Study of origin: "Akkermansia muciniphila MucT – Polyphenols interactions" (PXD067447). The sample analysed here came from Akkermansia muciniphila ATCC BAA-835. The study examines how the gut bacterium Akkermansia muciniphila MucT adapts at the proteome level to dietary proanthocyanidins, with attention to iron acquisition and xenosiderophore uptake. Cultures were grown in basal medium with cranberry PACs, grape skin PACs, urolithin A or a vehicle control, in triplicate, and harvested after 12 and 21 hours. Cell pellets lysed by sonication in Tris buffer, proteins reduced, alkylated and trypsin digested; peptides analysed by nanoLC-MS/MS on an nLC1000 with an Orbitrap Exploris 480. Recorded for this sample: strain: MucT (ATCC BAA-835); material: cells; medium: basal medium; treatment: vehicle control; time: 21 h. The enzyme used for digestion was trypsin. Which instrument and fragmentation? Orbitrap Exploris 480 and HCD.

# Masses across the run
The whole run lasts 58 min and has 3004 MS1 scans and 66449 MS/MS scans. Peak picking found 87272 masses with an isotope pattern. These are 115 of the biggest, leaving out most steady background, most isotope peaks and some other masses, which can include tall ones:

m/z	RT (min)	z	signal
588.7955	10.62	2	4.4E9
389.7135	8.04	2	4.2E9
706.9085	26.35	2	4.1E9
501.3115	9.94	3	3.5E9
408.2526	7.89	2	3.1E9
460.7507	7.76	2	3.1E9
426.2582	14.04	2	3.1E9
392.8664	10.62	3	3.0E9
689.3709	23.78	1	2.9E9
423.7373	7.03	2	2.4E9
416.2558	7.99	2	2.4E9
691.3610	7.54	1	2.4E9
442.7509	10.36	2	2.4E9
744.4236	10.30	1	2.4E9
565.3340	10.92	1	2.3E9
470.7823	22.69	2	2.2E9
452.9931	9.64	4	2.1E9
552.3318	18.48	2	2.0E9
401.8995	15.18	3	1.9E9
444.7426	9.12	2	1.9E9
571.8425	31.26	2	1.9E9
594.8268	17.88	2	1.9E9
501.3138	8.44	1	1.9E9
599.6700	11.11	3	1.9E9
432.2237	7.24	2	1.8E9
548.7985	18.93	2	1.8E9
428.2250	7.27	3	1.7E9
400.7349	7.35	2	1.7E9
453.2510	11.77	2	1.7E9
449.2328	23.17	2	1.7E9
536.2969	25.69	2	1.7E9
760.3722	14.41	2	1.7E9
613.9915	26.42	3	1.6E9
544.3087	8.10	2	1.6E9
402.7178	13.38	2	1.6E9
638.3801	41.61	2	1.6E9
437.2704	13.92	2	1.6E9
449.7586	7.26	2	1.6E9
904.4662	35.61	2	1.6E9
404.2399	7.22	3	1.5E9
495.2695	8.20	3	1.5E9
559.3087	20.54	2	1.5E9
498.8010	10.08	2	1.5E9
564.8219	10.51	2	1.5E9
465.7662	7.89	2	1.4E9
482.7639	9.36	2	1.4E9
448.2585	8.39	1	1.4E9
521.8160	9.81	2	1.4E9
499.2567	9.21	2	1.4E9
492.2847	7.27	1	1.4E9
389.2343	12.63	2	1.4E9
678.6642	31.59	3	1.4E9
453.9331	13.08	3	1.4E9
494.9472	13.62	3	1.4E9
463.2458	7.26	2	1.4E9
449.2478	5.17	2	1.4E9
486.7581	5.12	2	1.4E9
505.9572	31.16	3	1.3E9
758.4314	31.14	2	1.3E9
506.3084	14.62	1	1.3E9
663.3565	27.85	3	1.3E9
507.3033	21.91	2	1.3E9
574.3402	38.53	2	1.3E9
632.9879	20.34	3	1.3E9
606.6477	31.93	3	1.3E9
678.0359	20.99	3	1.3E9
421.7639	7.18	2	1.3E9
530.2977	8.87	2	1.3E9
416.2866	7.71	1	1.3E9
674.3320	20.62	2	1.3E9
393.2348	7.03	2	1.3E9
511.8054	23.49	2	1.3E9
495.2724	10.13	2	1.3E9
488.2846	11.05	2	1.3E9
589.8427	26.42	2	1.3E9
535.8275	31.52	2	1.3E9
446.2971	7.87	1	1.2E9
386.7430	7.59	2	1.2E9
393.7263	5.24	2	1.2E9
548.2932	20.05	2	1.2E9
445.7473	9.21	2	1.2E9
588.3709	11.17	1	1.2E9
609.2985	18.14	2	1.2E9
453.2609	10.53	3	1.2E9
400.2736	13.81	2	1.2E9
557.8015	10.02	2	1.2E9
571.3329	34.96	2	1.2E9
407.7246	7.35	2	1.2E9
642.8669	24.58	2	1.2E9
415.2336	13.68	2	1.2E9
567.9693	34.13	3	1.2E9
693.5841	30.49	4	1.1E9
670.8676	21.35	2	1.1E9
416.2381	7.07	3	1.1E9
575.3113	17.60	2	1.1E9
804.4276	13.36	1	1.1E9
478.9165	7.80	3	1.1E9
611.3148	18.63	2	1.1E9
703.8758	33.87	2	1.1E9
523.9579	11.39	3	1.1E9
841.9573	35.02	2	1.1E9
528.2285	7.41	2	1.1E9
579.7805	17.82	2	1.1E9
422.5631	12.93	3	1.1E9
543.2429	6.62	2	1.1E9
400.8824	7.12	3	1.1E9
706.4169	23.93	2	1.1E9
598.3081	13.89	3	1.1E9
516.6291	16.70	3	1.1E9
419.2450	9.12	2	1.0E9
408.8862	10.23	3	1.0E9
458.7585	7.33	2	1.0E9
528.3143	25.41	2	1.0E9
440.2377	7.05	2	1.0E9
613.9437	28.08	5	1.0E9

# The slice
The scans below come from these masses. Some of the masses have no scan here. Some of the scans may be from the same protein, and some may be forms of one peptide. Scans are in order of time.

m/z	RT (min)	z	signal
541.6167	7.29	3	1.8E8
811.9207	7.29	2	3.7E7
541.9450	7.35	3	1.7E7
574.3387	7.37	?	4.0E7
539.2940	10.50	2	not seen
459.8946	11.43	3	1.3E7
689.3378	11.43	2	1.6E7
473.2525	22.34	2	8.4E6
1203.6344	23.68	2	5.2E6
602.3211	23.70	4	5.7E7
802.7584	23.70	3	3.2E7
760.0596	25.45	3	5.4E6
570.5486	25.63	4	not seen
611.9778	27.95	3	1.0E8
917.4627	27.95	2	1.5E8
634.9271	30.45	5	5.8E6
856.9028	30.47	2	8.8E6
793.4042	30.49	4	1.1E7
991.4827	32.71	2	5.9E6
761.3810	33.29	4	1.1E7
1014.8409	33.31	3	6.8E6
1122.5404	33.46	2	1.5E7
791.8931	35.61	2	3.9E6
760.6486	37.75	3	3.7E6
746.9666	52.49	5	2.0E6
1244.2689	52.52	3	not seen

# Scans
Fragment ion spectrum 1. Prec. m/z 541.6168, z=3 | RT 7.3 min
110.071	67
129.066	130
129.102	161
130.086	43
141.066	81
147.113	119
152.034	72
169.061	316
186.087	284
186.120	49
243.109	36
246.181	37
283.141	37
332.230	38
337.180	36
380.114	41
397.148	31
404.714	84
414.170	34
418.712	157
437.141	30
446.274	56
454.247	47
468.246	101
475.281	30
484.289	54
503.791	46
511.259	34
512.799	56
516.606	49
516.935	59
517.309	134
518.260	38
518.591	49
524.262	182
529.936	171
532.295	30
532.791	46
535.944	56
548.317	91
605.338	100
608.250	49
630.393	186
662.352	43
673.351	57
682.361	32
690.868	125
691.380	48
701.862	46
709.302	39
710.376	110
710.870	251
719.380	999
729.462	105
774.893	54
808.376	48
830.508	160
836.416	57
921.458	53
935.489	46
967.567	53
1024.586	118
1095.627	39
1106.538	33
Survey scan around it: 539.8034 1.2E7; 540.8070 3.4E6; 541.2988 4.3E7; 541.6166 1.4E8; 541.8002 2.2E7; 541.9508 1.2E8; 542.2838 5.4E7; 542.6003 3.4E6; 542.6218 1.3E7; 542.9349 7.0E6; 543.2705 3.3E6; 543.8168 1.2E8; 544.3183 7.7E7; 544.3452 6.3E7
Proposed sequence: GQGGNNAGHTVIANGKK
Reliability: 0.99
Labelled peaks: y1 147.113 | y3 332.230 | y4 446.274 | y5 517.309 | y6 630.393 | y7 729.462 | y8 830.508 | y9 967.567 | y9++ 484.289 | y10 1024.586 | y10++ 512.799 | y11 1095.627 | y11++ 548.317 | y12++ 605.338 | y14++ 690.868 | y15++ 719.380 | b2 186.087 | b3 243.109 | b5 414.170 | b12 1106.538 | y1-H2O 129.102 | y1-NH3 130.086 | y9-H2O++ 475.281 | y10-H2O++ 503.791 | y14-NH3++ 682.361 | y15-H2O++ 710.376 | y15-NH3++ 710.870 | y16-NH3++ 774.893 | b2-NH3 169.061 | b5-NH3 397.148 | precursor-NH3+++ 535.944 | int AG 129.066 | Imm-H 110.071

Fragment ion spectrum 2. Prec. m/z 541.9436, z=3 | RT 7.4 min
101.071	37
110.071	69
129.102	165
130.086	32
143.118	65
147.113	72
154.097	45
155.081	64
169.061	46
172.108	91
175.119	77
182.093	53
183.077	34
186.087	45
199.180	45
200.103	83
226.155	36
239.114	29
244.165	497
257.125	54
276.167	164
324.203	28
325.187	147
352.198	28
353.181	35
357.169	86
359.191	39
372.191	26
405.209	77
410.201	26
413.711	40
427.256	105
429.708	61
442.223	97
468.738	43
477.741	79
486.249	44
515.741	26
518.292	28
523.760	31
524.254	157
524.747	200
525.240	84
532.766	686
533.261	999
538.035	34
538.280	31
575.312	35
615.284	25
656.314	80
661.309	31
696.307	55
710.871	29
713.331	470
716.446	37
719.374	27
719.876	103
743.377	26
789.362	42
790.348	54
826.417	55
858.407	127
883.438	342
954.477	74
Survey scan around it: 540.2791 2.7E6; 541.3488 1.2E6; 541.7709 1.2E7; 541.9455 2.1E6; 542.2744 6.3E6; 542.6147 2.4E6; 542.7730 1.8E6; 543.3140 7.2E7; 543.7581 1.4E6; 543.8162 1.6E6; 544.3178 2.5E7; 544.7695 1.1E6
Proposed sequence: GQGGNNAGHTVIAN(+0.98)GKK
Reliability: 0.30
Labelled peaks: y1 147.113 | y5 518.292 | y15++ 719.876 | b2 186.087 | y1-H2O 129.102 | y1-NH3 130.086 | y15-H2O++ 710.871 | b2-NH3 169.061 | Imm-Q 101.071 | Imm-H 110.071

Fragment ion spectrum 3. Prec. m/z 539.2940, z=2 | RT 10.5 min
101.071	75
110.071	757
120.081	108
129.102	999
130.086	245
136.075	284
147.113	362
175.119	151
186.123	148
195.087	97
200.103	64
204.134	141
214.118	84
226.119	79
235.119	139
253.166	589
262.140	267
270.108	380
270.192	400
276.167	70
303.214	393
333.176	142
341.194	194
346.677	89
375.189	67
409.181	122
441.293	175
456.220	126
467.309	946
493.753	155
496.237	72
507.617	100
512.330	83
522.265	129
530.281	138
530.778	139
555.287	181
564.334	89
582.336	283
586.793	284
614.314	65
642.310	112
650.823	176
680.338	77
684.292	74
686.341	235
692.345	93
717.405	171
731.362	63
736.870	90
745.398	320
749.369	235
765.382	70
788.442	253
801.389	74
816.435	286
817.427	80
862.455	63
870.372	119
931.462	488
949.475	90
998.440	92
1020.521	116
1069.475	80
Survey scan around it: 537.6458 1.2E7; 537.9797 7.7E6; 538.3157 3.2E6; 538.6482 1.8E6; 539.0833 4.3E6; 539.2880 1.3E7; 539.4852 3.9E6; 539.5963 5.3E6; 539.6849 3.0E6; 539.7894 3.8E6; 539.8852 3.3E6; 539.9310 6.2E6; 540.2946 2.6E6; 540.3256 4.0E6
Proposed sequence: RGIGPTYADK
Reliability: 0.90
Labelled peaks: y1 147.113 | y2 262.140 | y3 333.176 | y4 496.237 | b6 582.336 | b7 745.398 | b8 816.435 | b9 931.462 | y1-H2O 129.102 | y1-NH3 130.086 | a7 717.405 | a8 788.442 | precursor-H2O++ 530.281 | precursor-NH3++ 530.778 | Imm-Y 136.075

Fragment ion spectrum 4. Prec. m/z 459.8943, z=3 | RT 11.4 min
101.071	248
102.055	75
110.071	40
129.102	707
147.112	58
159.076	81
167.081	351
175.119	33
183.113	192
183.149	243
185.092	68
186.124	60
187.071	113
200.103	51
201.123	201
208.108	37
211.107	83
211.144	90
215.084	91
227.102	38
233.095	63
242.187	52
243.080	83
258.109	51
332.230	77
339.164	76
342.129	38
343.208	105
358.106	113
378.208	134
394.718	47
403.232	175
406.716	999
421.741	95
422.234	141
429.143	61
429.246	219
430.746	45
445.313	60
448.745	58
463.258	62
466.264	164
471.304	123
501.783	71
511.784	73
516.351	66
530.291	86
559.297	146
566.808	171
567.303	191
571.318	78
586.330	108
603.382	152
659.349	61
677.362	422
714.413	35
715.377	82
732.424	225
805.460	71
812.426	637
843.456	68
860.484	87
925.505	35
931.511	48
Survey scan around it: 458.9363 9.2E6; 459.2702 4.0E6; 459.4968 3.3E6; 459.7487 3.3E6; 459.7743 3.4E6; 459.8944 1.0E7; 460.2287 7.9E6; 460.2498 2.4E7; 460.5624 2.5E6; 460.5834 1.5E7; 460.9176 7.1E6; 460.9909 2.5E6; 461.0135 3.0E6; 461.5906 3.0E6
Proposed sequence: EMDAAQESALGKK
Reliability: 0.99
Labelled peaks: y1 147.112 | y3 332.230 | y4 445.313 | y5 516.351 | y6 603.382 | y7 732.424 | y8 860.484 | y8++ 430.746 | y9++ 466.264 | y10++ 501.783 | y11++ 559.297 | y1-H2O 129.102 | y7-H2O 714.413 | y8-NH3 843.456 | y8-H2O++ 421.741 | y8-NH3++ 422.234 | b2-H2O 243.080 | b3-H2O 358.106 | b4-H2O 429.143 | a1 102.055 | a2 233.095 | int DAA 258.109 | Imm-Q 101.071

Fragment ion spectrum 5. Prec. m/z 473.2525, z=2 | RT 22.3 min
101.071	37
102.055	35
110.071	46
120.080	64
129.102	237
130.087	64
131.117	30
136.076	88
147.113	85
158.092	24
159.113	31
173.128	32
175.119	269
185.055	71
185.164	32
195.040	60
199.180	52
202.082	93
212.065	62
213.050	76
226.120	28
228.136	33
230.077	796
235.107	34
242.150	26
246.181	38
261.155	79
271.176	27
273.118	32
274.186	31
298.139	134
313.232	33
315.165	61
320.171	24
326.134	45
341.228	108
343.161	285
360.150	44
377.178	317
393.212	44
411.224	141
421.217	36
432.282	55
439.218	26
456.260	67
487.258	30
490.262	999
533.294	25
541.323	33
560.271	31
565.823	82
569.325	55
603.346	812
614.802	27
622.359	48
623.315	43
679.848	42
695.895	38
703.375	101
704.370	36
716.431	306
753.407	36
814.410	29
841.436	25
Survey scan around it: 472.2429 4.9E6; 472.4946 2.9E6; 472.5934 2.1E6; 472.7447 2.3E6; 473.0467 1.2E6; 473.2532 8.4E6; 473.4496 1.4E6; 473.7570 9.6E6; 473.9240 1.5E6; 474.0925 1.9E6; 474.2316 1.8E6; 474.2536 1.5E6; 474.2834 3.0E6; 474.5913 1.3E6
Proposed sequence: DNLLISDR
Reliability: 0.99
Labelled peaks: y1 175.119 | y3 377.178 | y4 490.262 | y5 603.346 | y6 716.431 | b2 230.077 | b3 343.161 | b5 569.325 | y1-NH3 158.092 | y2-NH3 273.118 | y3-NH3 360.150 | b2-H2O 212.065 | b2-NH3 213.050 | b3-NH3 326.134 | b4-NH3 439.218 | a2 202.082 | a3 315.165 | int NL 228.136

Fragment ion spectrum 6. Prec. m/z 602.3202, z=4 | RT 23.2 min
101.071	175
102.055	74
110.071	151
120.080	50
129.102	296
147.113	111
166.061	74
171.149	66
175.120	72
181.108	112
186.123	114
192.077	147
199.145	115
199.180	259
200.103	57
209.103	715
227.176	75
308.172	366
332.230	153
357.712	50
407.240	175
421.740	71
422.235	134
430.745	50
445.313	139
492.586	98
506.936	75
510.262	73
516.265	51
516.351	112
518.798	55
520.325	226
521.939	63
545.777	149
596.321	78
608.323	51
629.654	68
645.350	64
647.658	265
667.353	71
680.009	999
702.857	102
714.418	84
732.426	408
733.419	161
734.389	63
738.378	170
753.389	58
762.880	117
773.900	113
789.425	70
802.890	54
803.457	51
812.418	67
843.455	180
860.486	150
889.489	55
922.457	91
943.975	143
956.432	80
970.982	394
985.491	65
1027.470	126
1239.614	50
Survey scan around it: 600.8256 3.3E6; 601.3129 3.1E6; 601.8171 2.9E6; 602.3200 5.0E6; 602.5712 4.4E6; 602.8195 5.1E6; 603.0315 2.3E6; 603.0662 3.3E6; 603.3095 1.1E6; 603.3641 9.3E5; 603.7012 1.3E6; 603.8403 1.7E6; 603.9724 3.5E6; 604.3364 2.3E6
Relative to scan 4, the neutral mass is about 1028.59 Da heavier. Shared peaks include that scan's y1, y3, y4, y5, y7, y8 and y8++.
Proposed sequence: AHVVLPFHKEMDAAQESALGKK
Reliability: 0.99
Labelled peaks: y1 147.113 | y3 332.230 | y4 445.313 | y5 516.351 | y7 732.426 | y8 860.486 | y8++ 430.745 | y14++ 753.389 | y17++ 943.975 | y17+++ 629.654 | y18+++ 667.353 | b2 209.103 | b3 308.172 | b4 407.240 | b5 520.325 | b11++ 645.350 | b12++ 702.857 | b13++ 738.378 | b13+++ 492.586 | b14++ 773.900 | b14+++ 516.265 | y1-H2O 129.102 | y7-H2O 714.418 | y7-H2O++ 357.712 | y8-NH3 843.455 | y8-H2O++ 421.740 | y8-NH3++ 422.235 | a2 181.108 | int VV-CO 171.149 | int GK 186.123 | int VV 199.145 | int AQ 200.103 | Imm-Q 101.071 | Imm-E 102.055 | Imm-H 110.071 | Imm-F 120.080

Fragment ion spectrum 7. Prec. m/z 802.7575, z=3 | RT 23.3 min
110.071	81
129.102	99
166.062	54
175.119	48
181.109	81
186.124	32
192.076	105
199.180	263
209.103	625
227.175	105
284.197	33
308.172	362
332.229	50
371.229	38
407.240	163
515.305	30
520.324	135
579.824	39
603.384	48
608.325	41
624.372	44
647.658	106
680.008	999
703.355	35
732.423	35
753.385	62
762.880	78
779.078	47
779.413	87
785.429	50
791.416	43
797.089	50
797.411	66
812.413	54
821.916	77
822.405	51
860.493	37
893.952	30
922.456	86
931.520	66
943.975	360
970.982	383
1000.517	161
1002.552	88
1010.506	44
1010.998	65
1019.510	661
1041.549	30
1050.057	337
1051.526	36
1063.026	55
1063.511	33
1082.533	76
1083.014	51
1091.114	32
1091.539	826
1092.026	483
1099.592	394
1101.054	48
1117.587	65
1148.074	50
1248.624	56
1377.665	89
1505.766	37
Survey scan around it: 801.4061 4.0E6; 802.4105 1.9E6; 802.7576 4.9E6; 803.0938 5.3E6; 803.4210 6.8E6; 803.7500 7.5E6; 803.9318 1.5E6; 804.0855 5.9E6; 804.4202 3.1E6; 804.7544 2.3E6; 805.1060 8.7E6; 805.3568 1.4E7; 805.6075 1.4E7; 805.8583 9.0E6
Same neutral mass as scan 6, at another charge and at about the same time. Shared peaks include that scan's b2, b3, b4, b5, y3, y7, y14++ and y17++.
Proposed sequence: AHVVLPFHKEMDAAQESALGKK
Reliability: 0.99
Labelled peaks: y3 332.229 | y6 603.384 | y7 732.423 | y9 931.520 | y10 1002.552 | y11 1117.587 | y12 1248.624 | y13 1377.665 | y14 1505.766 | y14++ 753.385 | y15++ 821.916 | y17++ 943.975 | y18++ 1000.517 | y19++ 1050.057 | y20++ 1099.592 | y21+++ 779.078 | b2 209.103 | b3 308.172 | b4 407.240 | b5 520.324 | b9++ 515.305 | b10++ 579.824 | y1-H2O 129.102 | a2 181.109 | precursor-NH3+++ 797.089 | Imm-H 110.071 | y21+++ isotope 779.413

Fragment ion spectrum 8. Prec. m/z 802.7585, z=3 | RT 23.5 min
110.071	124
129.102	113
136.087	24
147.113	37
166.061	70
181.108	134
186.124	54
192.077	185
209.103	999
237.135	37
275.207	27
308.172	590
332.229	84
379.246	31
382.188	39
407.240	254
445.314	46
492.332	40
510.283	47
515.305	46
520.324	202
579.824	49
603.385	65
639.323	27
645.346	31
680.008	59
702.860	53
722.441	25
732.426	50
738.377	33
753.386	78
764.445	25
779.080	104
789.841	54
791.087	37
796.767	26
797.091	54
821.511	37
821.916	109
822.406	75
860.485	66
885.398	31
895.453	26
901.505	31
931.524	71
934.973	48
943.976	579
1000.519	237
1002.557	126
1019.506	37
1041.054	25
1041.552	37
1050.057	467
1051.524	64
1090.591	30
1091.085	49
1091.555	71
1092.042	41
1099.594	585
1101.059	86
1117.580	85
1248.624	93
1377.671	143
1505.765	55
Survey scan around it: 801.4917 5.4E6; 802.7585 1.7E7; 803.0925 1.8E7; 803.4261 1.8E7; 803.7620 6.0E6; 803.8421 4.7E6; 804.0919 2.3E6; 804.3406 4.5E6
Same neutral mass as scan 6, in a different charge state and at about the same time. Recurring here: scan 6's b13++, y1, y3, y4, y7, y8, y14++ and y17++.
Proposed sequence: AHVVLPFHKEMDAAQESALGKK
Reliability: 0.99
Labelled peaks: y1 147.113 | y2 275.207 | y3 332.229 | y4 445.314 | y6 603.385 | y7 732.426 | y8 860.485 | y9 931.524 | y10 1002.557 | y11 1117.580 | y12 1248.624 | y13 1377.671 | y14 1505.765 | y14++ 753.386 | y15++ 821.916 | y16++ 895.453 | y17++ 943.976 | y18++ 1000.519 | y19++ 1050.057 | y20++ 1099.594 | y21+++ 779.080 | b2 209.103 | b3 308.172 | b4 407.240 | b5 520.324 | b7 764.445 | b8 901.505 | b9++ 515.305 | b10++ 579.824 | b11++ 645.346 | b12++ 702.860 | b13++ 738.377 | y1-H2O 129.102 | y17-H2O++ 934.973 | y19-H2O++ 1041.054 | y20-H2O++ 1090.591 | a2 181.108 | a4 379.246 | a5 492.332 | int GK 186.124 | int HV 237.135 | int PFH 382.188 | int PFHK 510.283 | int PFHKE 639.323 | Imm-H 110.071 | y19-H2O++ isotope 1041.552 | y20-H2O++ isotope 1091.085

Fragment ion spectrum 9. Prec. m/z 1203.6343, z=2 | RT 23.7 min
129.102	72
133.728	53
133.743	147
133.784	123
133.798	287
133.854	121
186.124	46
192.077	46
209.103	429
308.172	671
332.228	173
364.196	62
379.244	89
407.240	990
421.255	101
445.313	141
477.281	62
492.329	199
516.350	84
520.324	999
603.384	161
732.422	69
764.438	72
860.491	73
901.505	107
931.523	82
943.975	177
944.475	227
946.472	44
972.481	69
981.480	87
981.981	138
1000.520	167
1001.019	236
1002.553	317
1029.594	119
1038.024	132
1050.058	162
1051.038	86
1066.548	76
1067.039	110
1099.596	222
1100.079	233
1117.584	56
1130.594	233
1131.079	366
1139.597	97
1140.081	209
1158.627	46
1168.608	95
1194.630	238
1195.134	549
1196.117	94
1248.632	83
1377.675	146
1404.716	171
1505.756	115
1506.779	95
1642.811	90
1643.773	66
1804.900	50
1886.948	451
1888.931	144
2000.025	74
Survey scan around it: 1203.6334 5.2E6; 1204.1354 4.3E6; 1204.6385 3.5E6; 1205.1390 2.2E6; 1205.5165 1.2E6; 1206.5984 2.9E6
The same neutral mass as scan 8, in a different charge state and at about the same time. The peaks in common include that scan's y11, y12, y13, y14, y17++, y18++, y19++ and y20++.
Proposed sequence: AHVVLPFHKEMDAAQESALGKK
Reliability: 0.99
Labelled peaks: y3 332.228 | y4 445.313 | y5 516.350 | y6 603.384 | y7 732.422 | y8 860.491 | y9 931.523 | y10 1002.553 | y11 1117.584 | y12 1248.632 | y13 1377.675 | y14 1505.756 | y15 1642.811 | y17 1886.948 | y17++ 943.975 | y18 2000.025 | y18++ 1000.520 | y19++ 1050.058 | y20++ 1099.596 | b2 209.103 | b3 308.172 | b4 407.240 | b5 520.324 | b7 764.438 | b8 901.505 | b9 1029.594 | b10 1158.627 | b12 1404.716 | b18++ 981.480 | b19++ 1038.024 | b20++ 1066.548 | b21++ 1130.594 | y1-H2O 129.102 | b18-H2O++ 972.481 | a4 379.244 | a5 492.329 | precursor-H2O++ 1194.630 | precursor-NH3++ 1195.134 | int GK 186.124 | y17++ isotope 944.475 | b18++ isotope 981.981 | y18++ isotope 1001.019

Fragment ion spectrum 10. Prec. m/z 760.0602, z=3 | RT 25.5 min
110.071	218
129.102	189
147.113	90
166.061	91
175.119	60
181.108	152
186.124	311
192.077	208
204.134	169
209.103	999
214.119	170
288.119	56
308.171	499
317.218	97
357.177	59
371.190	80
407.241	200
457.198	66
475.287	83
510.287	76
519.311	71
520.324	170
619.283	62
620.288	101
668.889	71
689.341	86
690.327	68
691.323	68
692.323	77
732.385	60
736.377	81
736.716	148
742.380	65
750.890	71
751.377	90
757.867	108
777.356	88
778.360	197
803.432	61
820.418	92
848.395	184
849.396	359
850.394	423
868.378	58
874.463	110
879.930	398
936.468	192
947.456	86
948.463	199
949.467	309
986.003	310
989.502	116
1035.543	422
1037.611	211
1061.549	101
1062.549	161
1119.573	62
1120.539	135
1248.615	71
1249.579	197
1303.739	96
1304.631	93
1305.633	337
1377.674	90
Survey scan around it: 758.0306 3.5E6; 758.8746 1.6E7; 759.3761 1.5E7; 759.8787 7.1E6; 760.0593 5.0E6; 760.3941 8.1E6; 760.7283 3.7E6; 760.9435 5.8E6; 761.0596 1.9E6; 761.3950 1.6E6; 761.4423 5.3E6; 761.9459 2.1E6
Relative to scan 7, the neutral mass is about 128.09 Da lighter. Recurring here: that scan's b2, b3, b4 and b5. Shifted by that mass: that scan's y3 to 204.134 (y2 here), y6 to 475.287 (y5 here), y9 to 803.432 (y8 here), y10 to 874.463 (y9 here), y12 to 1120.539 (y11 here).
Proposed sequence: AHVVLPFHKEMDAAQESALGK
Reliability: 0.99
Labelled peaks: y1 147.113 | y2 204.134 | y3 317.218 | y5 475.287 | y7 732.385 | y8 803.432 | y9 874.463 | y11 1120.539 | y12 1249.579 | y13 1377.674 | y13++ 689.341 | y14++ 757.867 | y16++ 879.930 | y17++ 936.468 | y18++ 986.003 | y19++ 1035.543 | y20+++ 736.377 | b2 209.103 | b3 308.171 | b4 407.241 | b5 520.324 | y1-H2O 129.102 | y2-H2O 186.124 | a2 181.108 | int ESA 288.119 | Imm-H 110.071 | y20+++ isotope 736.716
Probable co-eluting peptide: NVGGELVASAPEMSR, charge 2, m/z 758.87; its peaks: y1 175.119 | b2 214.119 | y5 619.283 | y6 690.327 | y7 777.356 | y8 848.395 | y9 947.456

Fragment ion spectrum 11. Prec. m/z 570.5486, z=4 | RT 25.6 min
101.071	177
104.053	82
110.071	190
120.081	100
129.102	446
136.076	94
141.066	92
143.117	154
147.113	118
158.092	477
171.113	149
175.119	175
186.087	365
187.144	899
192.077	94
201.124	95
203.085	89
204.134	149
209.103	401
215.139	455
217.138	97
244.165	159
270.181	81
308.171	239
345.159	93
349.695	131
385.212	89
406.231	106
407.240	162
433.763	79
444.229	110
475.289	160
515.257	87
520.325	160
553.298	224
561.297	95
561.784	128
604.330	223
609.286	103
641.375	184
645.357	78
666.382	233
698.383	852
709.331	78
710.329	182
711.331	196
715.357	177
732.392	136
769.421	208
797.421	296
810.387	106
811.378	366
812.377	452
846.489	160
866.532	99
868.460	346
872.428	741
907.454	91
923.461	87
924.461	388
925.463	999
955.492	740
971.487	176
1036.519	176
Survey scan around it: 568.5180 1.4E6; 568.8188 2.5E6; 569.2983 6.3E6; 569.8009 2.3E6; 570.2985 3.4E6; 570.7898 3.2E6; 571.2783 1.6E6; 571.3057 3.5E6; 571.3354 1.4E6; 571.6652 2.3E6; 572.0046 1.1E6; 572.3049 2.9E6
Proposed sequence: AHVVLPFHKEMDAAQESALGK picked at isotope +1
Reliability: 0.99
Labelled peaks: y1 147.113 | y2 204.134 | y5 475.289 | y6 604.330 | y7 732.392 | b2 209.103 | b3 308.171 | b4 407.240 | b5 520.325 | y1-H2O 129.102 | y7-NH3 715.357 | y10-H2O 971.487 | Imm-Q 101.071 | Imm-M 104.053 | Imm-H 110.071 | Imm-F 120.081

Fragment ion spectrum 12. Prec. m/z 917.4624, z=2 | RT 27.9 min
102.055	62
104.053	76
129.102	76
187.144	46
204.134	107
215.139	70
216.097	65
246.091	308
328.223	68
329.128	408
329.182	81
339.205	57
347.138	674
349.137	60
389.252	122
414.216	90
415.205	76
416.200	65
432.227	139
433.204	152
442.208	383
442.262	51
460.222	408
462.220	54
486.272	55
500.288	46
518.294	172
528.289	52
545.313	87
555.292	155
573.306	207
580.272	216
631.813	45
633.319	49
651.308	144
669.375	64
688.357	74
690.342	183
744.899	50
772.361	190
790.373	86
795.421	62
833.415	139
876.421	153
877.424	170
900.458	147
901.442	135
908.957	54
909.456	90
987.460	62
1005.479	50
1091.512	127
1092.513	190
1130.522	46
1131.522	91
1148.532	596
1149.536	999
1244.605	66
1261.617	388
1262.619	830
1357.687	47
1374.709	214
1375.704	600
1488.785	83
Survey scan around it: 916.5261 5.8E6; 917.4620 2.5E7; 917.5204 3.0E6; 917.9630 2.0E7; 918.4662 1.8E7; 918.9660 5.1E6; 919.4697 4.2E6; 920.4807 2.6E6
Proposed sequence: MNTIIIGSQWGDEGKGK
Reliability: 0.99
Labelled peaks: y2 204.134 | y4 389.252 | y5 518.294 | y6 633.319 | y7 690.342 | y8 876.421 | y10 1091.512 | y11 1148.532 | y12 1261.617 | y13 1374.709 | b2 246.091 | b3 347.138 | b4 460.222 | b5 573.306 | y1-H2O 129.102 | y5-H2O 500.288 | y9-NH3 987.460 | y11-H2O 1130.522 | y13-NH3 1357.687 | b3-H2O 329.128 | b4-H2O 442.208 | b5-H2O 555.292 | a4 432.227 | a5 545.313 | int TI-CO 187.144 | int TI 215.139 | int NT 216.097 | int TII 328.223 | int NTI 329.182 | Imm-E 102.055 | Imm-M 104.053 | y8 isotope 877.424

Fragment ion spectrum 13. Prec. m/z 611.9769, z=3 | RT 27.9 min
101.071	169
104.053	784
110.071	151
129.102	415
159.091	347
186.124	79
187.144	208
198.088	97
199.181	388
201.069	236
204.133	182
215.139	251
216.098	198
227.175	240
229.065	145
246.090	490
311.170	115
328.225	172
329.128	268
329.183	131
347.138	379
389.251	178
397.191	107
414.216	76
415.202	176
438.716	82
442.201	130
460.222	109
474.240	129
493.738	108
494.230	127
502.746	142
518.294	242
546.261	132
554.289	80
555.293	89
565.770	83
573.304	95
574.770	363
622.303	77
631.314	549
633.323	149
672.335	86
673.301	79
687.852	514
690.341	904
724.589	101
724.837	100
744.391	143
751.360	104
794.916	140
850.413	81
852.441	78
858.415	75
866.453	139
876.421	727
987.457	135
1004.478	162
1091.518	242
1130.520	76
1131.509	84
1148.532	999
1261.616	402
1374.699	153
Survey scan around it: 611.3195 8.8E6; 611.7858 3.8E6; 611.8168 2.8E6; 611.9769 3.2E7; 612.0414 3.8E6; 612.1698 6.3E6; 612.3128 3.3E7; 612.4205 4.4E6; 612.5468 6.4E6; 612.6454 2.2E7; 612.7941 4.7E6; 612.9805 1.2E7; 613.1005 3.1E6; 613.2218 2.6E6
Same neutral mass as scan 12, in a different charge state and at about the same time. Recurring here: that scan's y5, y6, y7, y8, y10, y11, y12 and y13.
Proposed sequence: MNTIIIGSQWGDEGKGK
Reliability: 0.99
Labelled peaks: y2 204.133 | y4 389.251 | y5 518.294 | y6 633.323 | y7 690.341 | y8 876.421 | y8++ 438.716 | y9 1004.478 | y9++ 502.746 | y10 1091.518 | y10++ 546.261 | y11 1148.532 | y11++ 574.770 | y12 1261.616 | y12++ 631.314 | y13 1374.699 | y13++ 687.852 | y14++ 744.391 | y15++ 794.916 | b2 246.090 | b3 347.138 | b4 460.222 | b5 573.304 | y1-H2O 129.102 | y2-H2O 186.124 | y7-H2O 672.335 | y8-H2O 858.415 | y9-NH3 987.457 | y9-H2O++ 493.738 | y9-NH3++ 494.230 | y11-H2O 1130.520 | y11-NH3 1131.509 | y11-H2O++ 565.770 | y12-H2O++ 622.303 | b2-NH3 229.065 | b3-H2O 329.128 | b5-H2O 555.293 | int TI-CO 187.144 | int NT-H2O 198.088 | int II-CO 199.181 | int TI 215.139 | int NT 216.098 | int II 227.175 | int NTI-H2O 311.170 | int TII 328.225 | int NTI 329.183 | Imm-Q 101.071 | Imm-M 104.053 | Imm-W 159.091

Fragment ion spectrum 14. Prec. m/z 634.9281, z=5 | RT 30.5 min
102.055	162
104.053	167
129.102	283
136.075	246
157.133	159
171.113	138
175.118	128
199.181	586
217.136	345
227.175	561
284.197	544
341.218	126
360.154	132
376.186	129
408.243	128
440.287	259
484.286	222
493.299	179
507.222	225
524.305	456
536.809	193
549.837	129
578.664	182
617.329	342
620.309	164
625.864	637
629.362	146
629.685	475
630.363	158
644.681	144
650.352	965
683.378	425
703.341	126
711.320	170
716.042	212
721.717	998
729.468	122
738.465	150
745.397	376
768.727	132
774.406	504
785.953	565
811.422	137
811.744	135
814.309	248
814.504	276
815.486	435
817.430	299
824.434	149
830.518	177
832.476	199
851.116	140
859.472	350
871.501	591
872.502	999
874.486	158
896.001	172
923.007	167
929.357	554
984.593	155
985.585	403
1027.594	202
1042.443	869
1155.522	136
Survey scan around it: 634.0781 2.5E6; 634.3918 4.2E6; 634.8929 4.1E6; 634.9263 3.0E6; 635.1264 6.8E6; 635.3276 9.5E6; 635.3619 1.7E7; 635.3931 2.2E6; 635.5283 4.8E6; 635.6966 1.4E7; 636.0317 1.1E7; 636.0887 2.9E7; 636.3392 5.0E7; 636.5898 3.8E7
Against scan 1, this peptide measures about 1547.78 Da heavier. Recurring here: scan 1's y7, y8 and y9++.
Proposed sequence: MIDFLTESADVVARGQGGNNAGHTVIANGKK
Reliability: 0.90
Labelled peaks: y7 729.468 | y8 830.518 | y9++ 484.286 | y19+++ 617.329 | y20+++ 650.352 | y21+++ 683.378 | y22+++ 721.717 | y23+++ 745.397 | y24+++ 774.406 | y25+++ 817.430 | y26+++ 851.116 | b3 360.154 | b4 507.222 | b5 620.309 | y1-H2O 129.102 | b6-H2O 703.341 | a2 217.136 | int VIA 284.197 | int IDF 376.186 | Imm-E 102.055 | Imm-M 104.053

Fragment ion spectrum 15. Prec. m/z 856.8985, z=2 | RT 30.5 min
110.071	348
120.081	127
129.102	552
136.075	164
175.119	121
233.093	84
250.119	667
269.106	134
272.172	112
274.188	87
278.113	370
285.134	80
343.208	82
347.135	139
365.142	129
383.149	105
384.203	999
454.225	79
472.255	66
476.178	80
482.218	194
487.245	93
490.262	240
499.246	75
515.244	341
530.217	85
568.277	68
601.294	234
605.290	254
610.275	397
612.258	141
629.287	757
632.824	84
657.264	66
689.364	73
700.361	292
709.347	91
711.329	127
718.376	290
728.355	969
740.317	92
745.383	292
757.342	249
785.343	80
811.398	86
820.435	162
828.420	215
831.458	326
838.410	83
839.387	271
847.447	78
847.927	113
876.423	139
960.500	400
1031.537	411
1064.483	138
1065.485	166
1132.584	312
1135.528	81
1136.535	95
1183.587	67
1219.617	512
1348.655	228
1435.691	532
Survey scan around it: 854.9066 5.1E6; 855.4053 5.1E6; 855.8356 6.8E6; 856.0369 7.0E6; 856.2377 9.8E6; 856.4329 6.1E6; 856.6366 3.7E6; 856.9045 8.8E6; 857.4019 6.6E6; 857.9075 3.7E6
Proposed sequence: NYSESTAELIDSEVR
Reliability: 0.90
Labelled peaks: y1 175.119 | y2 274.188 | y4 490.262 | y5 605.290 | y6 718.376 | y7 831.458 | y8 960.500 | y9 1031.537 | y10 1132.584 | y11 1219.617 | y12 1348.655 | y13 1435.691 | b2 278.113 | b3 365.142 | y4-H2O 472.255 | y6-H2O 700.361 | y13-H2O++ 709.347 | b3-H2O 347.135 | b4-H2O 476.178 | a2 250.119 | Imm-Y 136.075
Probable co-eluting peptide: KLPSGVTQEGHEIILPVKISGTPESPQDNSAGMFQEEAPR, charge 5, m/z 855.64; its peaks: y2 272.172 | y3 343.208 | y5 601.294 | y7 876.423 | y9 1064.483

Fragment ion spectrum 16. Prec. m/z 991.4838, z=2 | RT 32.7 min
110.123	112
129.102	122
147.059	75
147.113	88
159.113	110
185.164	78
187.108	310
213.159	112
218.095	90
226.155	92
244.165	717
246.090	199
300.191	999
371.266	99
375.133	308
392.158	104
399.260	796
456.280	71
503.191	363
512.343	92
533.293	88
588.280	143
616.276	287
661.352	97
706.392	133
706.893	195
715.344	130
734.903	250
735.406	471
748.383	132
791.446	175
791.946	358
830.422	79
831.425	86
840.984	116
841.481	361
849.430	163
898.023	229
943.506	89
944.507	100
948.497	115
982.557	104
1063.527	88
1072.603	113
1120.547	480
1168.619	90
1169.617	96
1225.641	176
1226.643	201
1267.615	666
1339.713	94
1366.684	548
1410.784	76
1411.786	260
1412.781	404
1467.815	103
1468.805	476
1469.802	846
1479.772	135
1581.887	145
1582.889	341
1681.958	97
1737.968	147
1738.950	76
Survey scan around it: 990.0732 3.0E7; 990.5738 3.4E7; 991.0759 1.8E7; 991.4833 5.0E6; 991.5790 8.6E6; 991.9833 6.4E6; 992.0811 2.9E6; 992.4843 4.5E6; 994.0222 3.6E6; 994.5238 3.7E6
Proposed sequence: C(+71.04)AEQIVFGDVTSGATGDIK
Reliability: 0.75
Labelled peaks: y1 147.113 | y5 533.293 | y7 661.352 | y8 748.383 | y9 849.430 | y10 948.497 | y11 1063.527 | y12 1120.547 | y13 1267.615 | y14 1366.684 | y15 1479.772 | b2 246.090 | b3 375.133 | b4 503.191 | b5 616.276 | b6 715.344 | y1-H2O 129.102 | y9-H2O 831.425 | a1 147.059 | a2 218.095 | a5 588.280

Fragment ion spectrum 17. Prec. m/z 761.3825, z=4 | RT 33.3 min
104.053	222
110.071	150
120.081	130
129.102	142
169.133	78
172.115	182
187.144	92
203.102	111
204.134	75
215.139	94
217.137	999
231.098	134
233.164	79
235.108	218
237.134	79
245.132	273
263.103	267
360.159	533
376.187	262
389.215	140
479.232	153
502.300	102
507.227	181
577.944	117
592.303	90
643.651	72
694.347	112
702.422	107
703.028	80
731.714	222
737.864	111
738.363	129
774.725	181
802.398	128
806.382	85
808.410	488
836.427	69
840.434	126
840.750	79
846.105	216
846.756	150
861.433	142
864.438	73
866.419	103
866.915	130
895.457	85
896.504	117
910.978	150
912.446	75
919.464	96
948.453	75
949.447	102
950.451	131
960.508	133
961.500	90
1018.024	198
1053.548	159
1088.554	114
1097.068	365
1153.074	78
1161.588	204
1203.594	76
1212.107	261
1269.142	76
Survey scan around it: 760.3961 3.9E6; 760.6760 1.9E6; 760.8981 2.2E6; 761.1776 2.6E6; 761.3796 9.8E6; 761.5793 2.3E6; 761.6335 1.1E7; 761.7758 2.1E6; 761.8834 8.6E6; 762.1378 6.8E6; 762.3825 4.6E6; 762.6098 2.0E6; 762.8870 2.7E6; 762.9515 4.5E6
Against scan 14, this peptide measures about 128.10 Da lighter. Shared peaks include scan 14's b3 and b4. Shifted by that mass, divided by the ion's charge: that scan's y8 to 702.422 (y7 here), y24+++ to 731.714 (y23+++ here), y25+++ to 774.725 (y24+++ here), y26+++ to 808.410 (y25+++ here).
Proposed sequence: MIDFLTESADVVARGQGGNNAGHTVIANGK
Reliability: 0.99
Labelled peaks: y2 204.134 | y4 389.215 | y5 502.300 | y7 702.422 | y9 896.504 | y18++ 861.433 | y19++ 910.978 | y20++ 960.508 | y21++ 1018.024 | y22++ 1053.548 | y23++ 1097.068 | y23+++ 731.714 | y24++ 1161.588 | y24+++ 774.725 | y25++ 1212.107 | y25+++ 808.410 | y26+++ 846.105 | b2 245.132 | b3 360.159 | b4 507.227 | y1-H2O 129.102 | y23-NH3++ 1088.554 | y24-NH3++ 1153.074 | y25-NH3++ 1203.594 | a2 217.137 | a4 479.232 | int LT-CO 187.144 | int TE-CO 203.102 | int LT 215.139 | int TE 231.098 | int DF-CO 235.108 | int DF 263.103 | int IDF 376.187 | Imm-M 104.053 | Imm-H 110.071 | Imm-F 120.081

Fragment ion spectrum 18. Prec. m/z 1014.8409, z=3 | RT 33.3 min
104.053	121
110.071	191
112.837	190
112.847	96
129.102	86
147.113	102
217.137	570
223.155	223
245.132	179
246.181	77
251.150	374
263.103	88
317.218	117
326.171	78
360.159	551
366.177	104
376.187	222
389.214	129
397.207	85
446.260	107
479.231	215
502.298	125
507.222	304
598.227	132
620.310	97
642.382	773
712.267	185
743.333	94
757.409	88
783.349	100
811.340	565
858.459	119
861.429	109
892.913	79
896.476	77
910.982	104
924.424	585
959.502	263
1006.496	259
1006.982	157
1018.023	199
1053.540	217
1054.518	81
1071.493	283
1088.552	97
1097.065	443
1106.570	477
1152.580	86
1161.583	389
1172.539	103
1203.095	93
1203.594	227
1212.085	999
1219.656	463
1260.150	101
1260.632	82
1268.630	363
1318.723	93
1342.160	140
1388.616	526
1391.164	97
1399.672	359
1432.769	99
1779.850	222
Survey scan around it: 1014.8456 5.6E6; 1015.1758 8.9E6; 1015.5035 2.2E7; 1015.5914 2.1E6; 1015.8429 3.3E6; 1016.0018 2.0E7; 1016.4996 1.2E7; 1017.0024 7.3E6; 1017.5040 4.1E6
The same neutral mass as scan 17, in a different charge state and at about the same time. Recurring here: scan 17's y5, y18++, y19++, y21++, y22++, y23++, y24++ and y25++.
Proposed sequence: MIDFLTESADVVARGQGGNNAGHTVIANGK
Reliability: 0.90
Labelled peaks: y1 147.113 | y4 389.214 | y5 502.298 | y18++ 861.429 | y19++ 910.982 | y21++ 1018.023 | y22++ 1053.540 | y23++ 1097.065 | y24++ 1161.583 | y25++ 1212.085 | y26++ 1268.630 | y27++ 1342.160 | y28++ 1399.672 | b2 245.132 | b3 360.159 | b4 507.222 | b5 620.310 | y1-H2O 129.102 | y23-NH3++ 1088.552 | y24-H2O++ 1152.580 | y25-H2O++ 1203.095 | y25-NH3++ 1203.594 | y26-NH3++ 1260.150 | y28-NH3++ 1391.164 | a2 217.137 | a4 479.231 | int DF 263.103 | int IDF 376.187 | Imm-M 104.053 | Imm-H 110.071
Probable co-eluting peptide: HLDCENVIFTTDPVEAVK, charge 2, m/z 1015.50; its peaks: y2 246.181 | b2 251.150 | y3 317.218 | b3 366.177 | y4 446.260 | b5 598.227 | y6 642.382 | b6 712.267 | y7 757.409 | b7 811.340 | y8 858.459 | b8 924.424 | y9 959.502 | b9 1071.493 | y10 1106.570 | b10 1172.539 | y11 1219.656 | y12 1318.723 | b12 1388.616 | y13 1432.769 | y16 1779.850

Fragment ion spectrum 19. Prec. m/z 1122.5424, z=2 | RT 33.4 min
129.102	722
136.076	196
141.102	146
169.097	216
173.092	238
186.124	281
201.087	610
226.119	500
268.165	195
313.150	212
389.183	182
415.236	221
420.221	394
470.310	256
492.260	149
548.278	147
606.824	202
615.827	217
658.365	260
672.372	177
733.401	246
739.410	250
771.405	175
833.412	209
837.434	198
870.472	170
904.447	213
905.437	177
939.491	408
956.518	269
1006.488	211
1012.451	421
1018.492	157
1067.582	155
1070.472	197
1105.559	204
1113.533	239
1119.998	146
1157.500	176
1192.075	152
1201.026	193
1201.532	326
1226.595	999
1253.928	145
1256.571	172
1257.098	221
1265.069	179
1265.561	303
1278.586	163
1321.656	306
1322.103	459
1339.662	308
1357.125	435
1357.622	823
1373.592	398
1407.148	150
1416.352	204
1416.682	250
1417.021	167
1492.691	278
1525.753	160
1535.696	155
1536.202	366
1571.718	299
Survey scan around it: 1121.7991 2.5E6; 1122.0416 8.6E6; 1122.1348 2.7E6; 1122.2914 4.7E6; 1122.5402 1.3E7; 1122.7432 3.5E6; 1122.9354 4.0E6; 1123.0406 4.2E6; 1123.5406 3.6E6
Proposed sequence: GGALGMTMWLPSDDKMHQLR
Reliability: 0.60
Labelled peaks: y10 1226.595 | y11 1339.662 | y12 1525.753 | b10 1018.492 | y11-H2O 1321.656 | precursor-H2O++ 1113.533

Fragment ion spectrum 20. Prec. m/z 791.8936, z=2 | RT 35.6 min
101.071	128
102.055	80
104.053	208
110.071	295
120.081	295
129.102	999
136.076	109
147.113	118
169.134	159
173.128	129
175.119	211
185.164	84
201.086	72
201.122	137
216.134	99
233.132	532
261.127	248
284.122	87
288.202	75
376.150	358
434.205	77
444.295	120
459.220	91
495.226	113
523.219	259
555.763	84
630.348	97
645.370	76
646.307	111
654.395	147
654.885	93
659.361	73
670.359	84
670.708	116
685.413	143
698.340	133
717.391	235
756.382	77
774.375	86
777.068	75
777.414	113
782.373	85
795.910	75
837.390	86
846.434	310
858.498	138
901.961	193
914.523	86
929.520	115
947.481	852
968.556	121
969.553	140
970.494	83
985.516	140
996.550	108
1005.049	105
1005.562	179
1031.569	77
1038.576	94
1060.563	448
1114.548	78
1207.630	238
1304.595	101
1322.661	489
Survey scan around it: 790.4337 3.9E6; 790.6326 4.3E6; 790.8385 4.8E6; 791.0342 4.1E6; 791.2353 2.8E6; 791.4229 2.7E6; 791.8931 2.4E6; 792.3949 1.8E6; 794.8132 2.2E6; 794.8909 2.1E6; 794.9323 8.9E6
Proposed sequence: M(+15.99)IDFLTESADVVAR
Reliability: 0.99
Labelled peaks: y1 175.119 | y4 444.295 | y7 717.391 | y8 846.434 | y9 947.481 | y10 1060.563 | y11 1207.630 | y12 1322.661 | b2 261.127 | b3 376.150 | b4 523.219 | a2 233.132 | a4 495.226 | Imm-E 102.055 | Imm-M 104.053 | Imm-F 120.081

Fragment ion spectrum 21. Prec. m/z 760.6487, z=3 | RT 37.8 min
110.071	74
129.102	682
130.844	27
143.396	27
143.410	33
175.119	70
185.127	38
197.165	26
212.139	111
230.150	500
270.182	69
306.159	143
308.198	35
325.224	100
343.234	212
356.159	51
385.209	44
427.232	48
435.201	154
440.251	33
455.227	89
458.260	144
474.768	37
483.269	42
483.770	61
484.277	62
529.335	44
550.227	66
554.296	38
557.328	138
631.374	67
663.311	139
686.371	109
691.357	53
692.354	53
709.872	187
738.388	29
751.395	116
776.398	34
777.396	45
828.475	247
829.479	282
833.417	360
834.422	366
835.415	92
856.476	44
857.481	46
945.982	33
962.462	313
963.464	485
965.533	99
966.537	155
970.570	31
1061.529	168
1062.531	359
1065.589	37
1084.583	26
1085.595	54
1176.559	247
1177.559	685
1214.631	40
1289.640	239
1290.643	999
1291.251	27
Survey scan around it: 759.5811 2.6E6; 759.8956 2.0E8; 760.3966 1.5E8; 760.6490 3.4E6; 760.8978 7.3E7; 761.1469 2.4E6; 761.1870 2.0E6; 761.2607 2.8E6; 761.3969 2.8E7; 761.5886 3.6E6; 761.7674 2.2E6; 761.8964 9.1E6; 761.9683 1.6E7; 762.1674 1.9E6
Proposed sequence: no confident match
A peptide near this m/z would explain some peaks: TKLDVEGILDEMR, charge 2, m/z 759.90; its peaks: y1 175.119 | b2 230.150 | y2 306.159 | b3 343.234 | y3 435.201 | b4 458.260 | y4 550.227 | b5 557.328 | y5 663.311 | b6 686.371 | y6 776.398 | y7 833.417 | b8 856.476 | y8 962.462 | y9 1061.529 | b10 1084.583 | y10 1176.559 | y11 1289.640

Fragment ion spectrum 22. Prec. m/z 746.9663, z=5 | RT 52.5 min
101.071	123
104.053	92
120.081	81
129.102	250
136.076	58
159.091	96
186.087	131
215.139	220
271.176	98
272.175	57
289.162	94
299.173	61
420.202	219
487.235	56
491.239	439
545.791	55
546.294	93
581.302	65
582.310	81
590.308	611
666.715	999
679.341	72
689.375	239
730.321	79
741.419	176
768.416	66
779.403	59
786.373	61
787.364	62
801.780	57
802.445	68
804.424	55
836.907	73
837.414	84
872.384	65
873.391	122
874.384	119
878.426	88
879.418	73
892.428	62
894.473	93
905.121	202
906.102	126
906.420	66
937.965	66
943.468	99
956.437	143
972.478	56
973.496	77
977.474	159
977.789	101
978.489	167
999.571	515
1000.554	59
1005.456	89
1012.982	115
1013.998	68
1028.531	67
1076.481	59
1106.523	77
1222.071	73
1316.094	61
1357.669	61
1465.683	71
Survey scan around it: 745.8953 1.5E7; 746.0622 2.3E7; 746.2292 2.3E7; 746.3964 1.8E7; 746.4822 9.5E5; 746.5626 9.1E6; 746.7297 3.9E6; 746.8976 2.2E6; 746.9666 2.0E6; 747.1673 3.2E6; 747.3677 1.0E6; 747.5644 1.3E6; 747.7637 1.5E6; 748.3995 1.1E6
Proposed sequence: GGALGMTMWLPSDDKMHQLRSEMLDQLVVAMGGR
Reliability: 0.90
Labelled peaks: y3 289.162 | y4 420.202 | y5 491.239 | y6 590.308 | y7 689.375 | y24+++ 905.121 | b3 186.087 | b4 299.173 | b6 487.235 | y10-NH3 1028.531 | y17-NH3++ 943.468 | a4 271.176 | Imm-Q 101.071 | Imm-M 104.053 | Imm-W 159.091

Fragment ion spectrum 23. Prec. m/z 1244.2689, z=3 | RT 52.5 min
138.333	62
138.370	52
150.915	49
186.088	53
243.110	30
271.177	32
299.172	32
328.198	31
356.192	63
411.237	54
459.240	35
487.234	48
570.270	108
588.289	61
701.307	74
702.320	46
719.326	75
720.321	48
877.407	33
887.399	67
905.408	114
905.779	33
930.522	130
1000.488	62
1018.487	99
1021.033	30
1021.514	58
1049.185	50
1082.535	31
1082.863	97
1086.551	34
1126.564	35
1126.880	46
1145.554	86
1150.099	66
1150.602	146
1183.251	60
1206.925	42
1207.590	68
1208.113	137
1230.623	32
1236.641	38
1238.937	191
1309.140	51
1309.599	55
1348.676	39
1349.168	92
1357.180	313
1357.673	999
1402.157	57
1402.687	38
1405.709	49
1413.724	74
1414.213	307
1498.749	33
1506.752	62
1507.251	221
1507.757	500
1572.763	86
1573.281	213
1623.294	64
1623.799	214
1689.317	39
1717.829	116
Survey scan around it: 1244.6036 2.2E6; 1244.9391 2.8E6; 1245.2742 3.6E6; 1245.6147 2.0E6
Same neutral mass as scan 22, at another charge and at about the same time. The peaks in common include that scan's b3, b4 and b6.
Proposed sequence: GGALGMTMWLPSDDKMHQLRSEMLDQLVVAMGGR
Reliability: 0.90
Labelled peaks: y9 930.522 | y20++ 1150.099 | y21++ 1207.590 | y24++ 1357.180 | y25++ 1413.724 | y26++ 1506.752 | b3 186.088 | b4 299.172 | b5 356.192 | b6 487.234 | b7 588.289 | b8 719.326 | b9 905.408 | b10 1018.487 | y24-NH3++ 1348.676 | b7-H2O 570.270 | b8-H2O 701.307 | b9-H2O 887.399 | b10-H2O 1000.488 | a4 271.177 | a5 328.198 | a6 459.240 | a9 877.407 | y20++ isotope 1150.602 | y24-NH3++ isotope 1349.168

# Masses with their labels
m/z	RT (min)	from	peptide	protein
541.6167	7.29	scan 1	GQGGNNAGHTVIANGKK	purA
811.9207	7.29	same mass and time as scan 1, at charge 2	GQGGNNAGHTVIANGKK	purA
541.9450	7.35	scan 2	GQGGNNAGHTVIAN(+0.98)GKK (only a guess)	purA, if the peptide is right
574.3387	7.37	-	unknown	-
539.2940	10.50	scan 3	RGIGPTYADK	purA
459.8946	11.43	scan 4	EMDAAQESALGKK	purA
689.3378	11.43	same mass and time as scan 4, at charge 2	EMDAAQESALGKK	purA
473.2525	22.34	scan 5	DNLLISDR	purA
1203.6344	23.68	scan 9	AHVVLPFHKEMDAAQESALGKK	purA
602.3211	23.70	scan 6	AHVVLPFHKEMDAAQESALGKK	purA
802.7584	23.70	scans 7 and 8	AHVVLPFHKEMDAAQESALGKK	purA
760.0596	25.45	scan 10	AHVVLPFHKEMDAAQESALGK	purA
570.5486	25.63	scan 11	AHVVLPFHKEMDAAQESALGK picked at isotope +1	purA
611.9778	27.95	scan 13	MNTIIIGSQWGDEGKGK	purA
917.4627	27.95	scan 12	MNTIIIGSQWGDEGKGK	purA
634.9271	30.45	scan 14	MIDFLTESADVVARGQGGNNAGHTVIANGKK	purA
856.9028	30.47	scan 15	NYSESTAELIDSEVR	ftsH
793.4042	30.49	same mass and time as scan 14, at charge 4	MIDFLTESADVVARGQGGNNAGHTVIANGKK	purA
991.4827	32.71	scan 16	C(+71.04)AEQIVFGDVTSGATGDIK (uncertain)	ftsH, if the peptide is right
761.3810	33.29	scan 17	MIDFLTESADVVARGQGGNNAGHTVIANGK	purA
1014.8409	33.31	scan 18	MIDFLTESADVVARGQGGNNAGHTVIANGK	purA
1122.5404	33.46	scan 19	GGALGMTMWLPSDDKMHQLR (uncertain)	ftsH, if the peptide is right
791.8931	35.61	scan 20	M(+15.99)IDFLTESADVVAR	purA
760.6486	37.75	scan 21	unknown	-
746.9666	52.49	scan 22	GGALGMTMWLPSDDKMHQLRSEMLDQLVVAMGGR	ftsH
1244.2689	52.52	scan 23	GGALGMTMWLPSDDKMHQLRSEMLDQLVVAMGGR	ftsH

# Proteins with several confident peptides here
- Scans 1, 3, 4, 5, 6, 7, 8, 9, 10, 11, 12, 13, 14, 17, 18 and 20: 10 peptides of Adenylosuccinate synthetase (purA, B2UPQ6). These scans cover residues 1-48, 95-124 and 131-140 of its 423 residues. Scan 2 may belong here too.
- Scans 15, 22 and 23: 2 peptides of ATP-dependent zinc metalloprotease FtsH (ftsH, B2UMY1). These scans cover residues 581-614 and 676-690 of its 812 residues. Scans 16 and 19 may belong here too.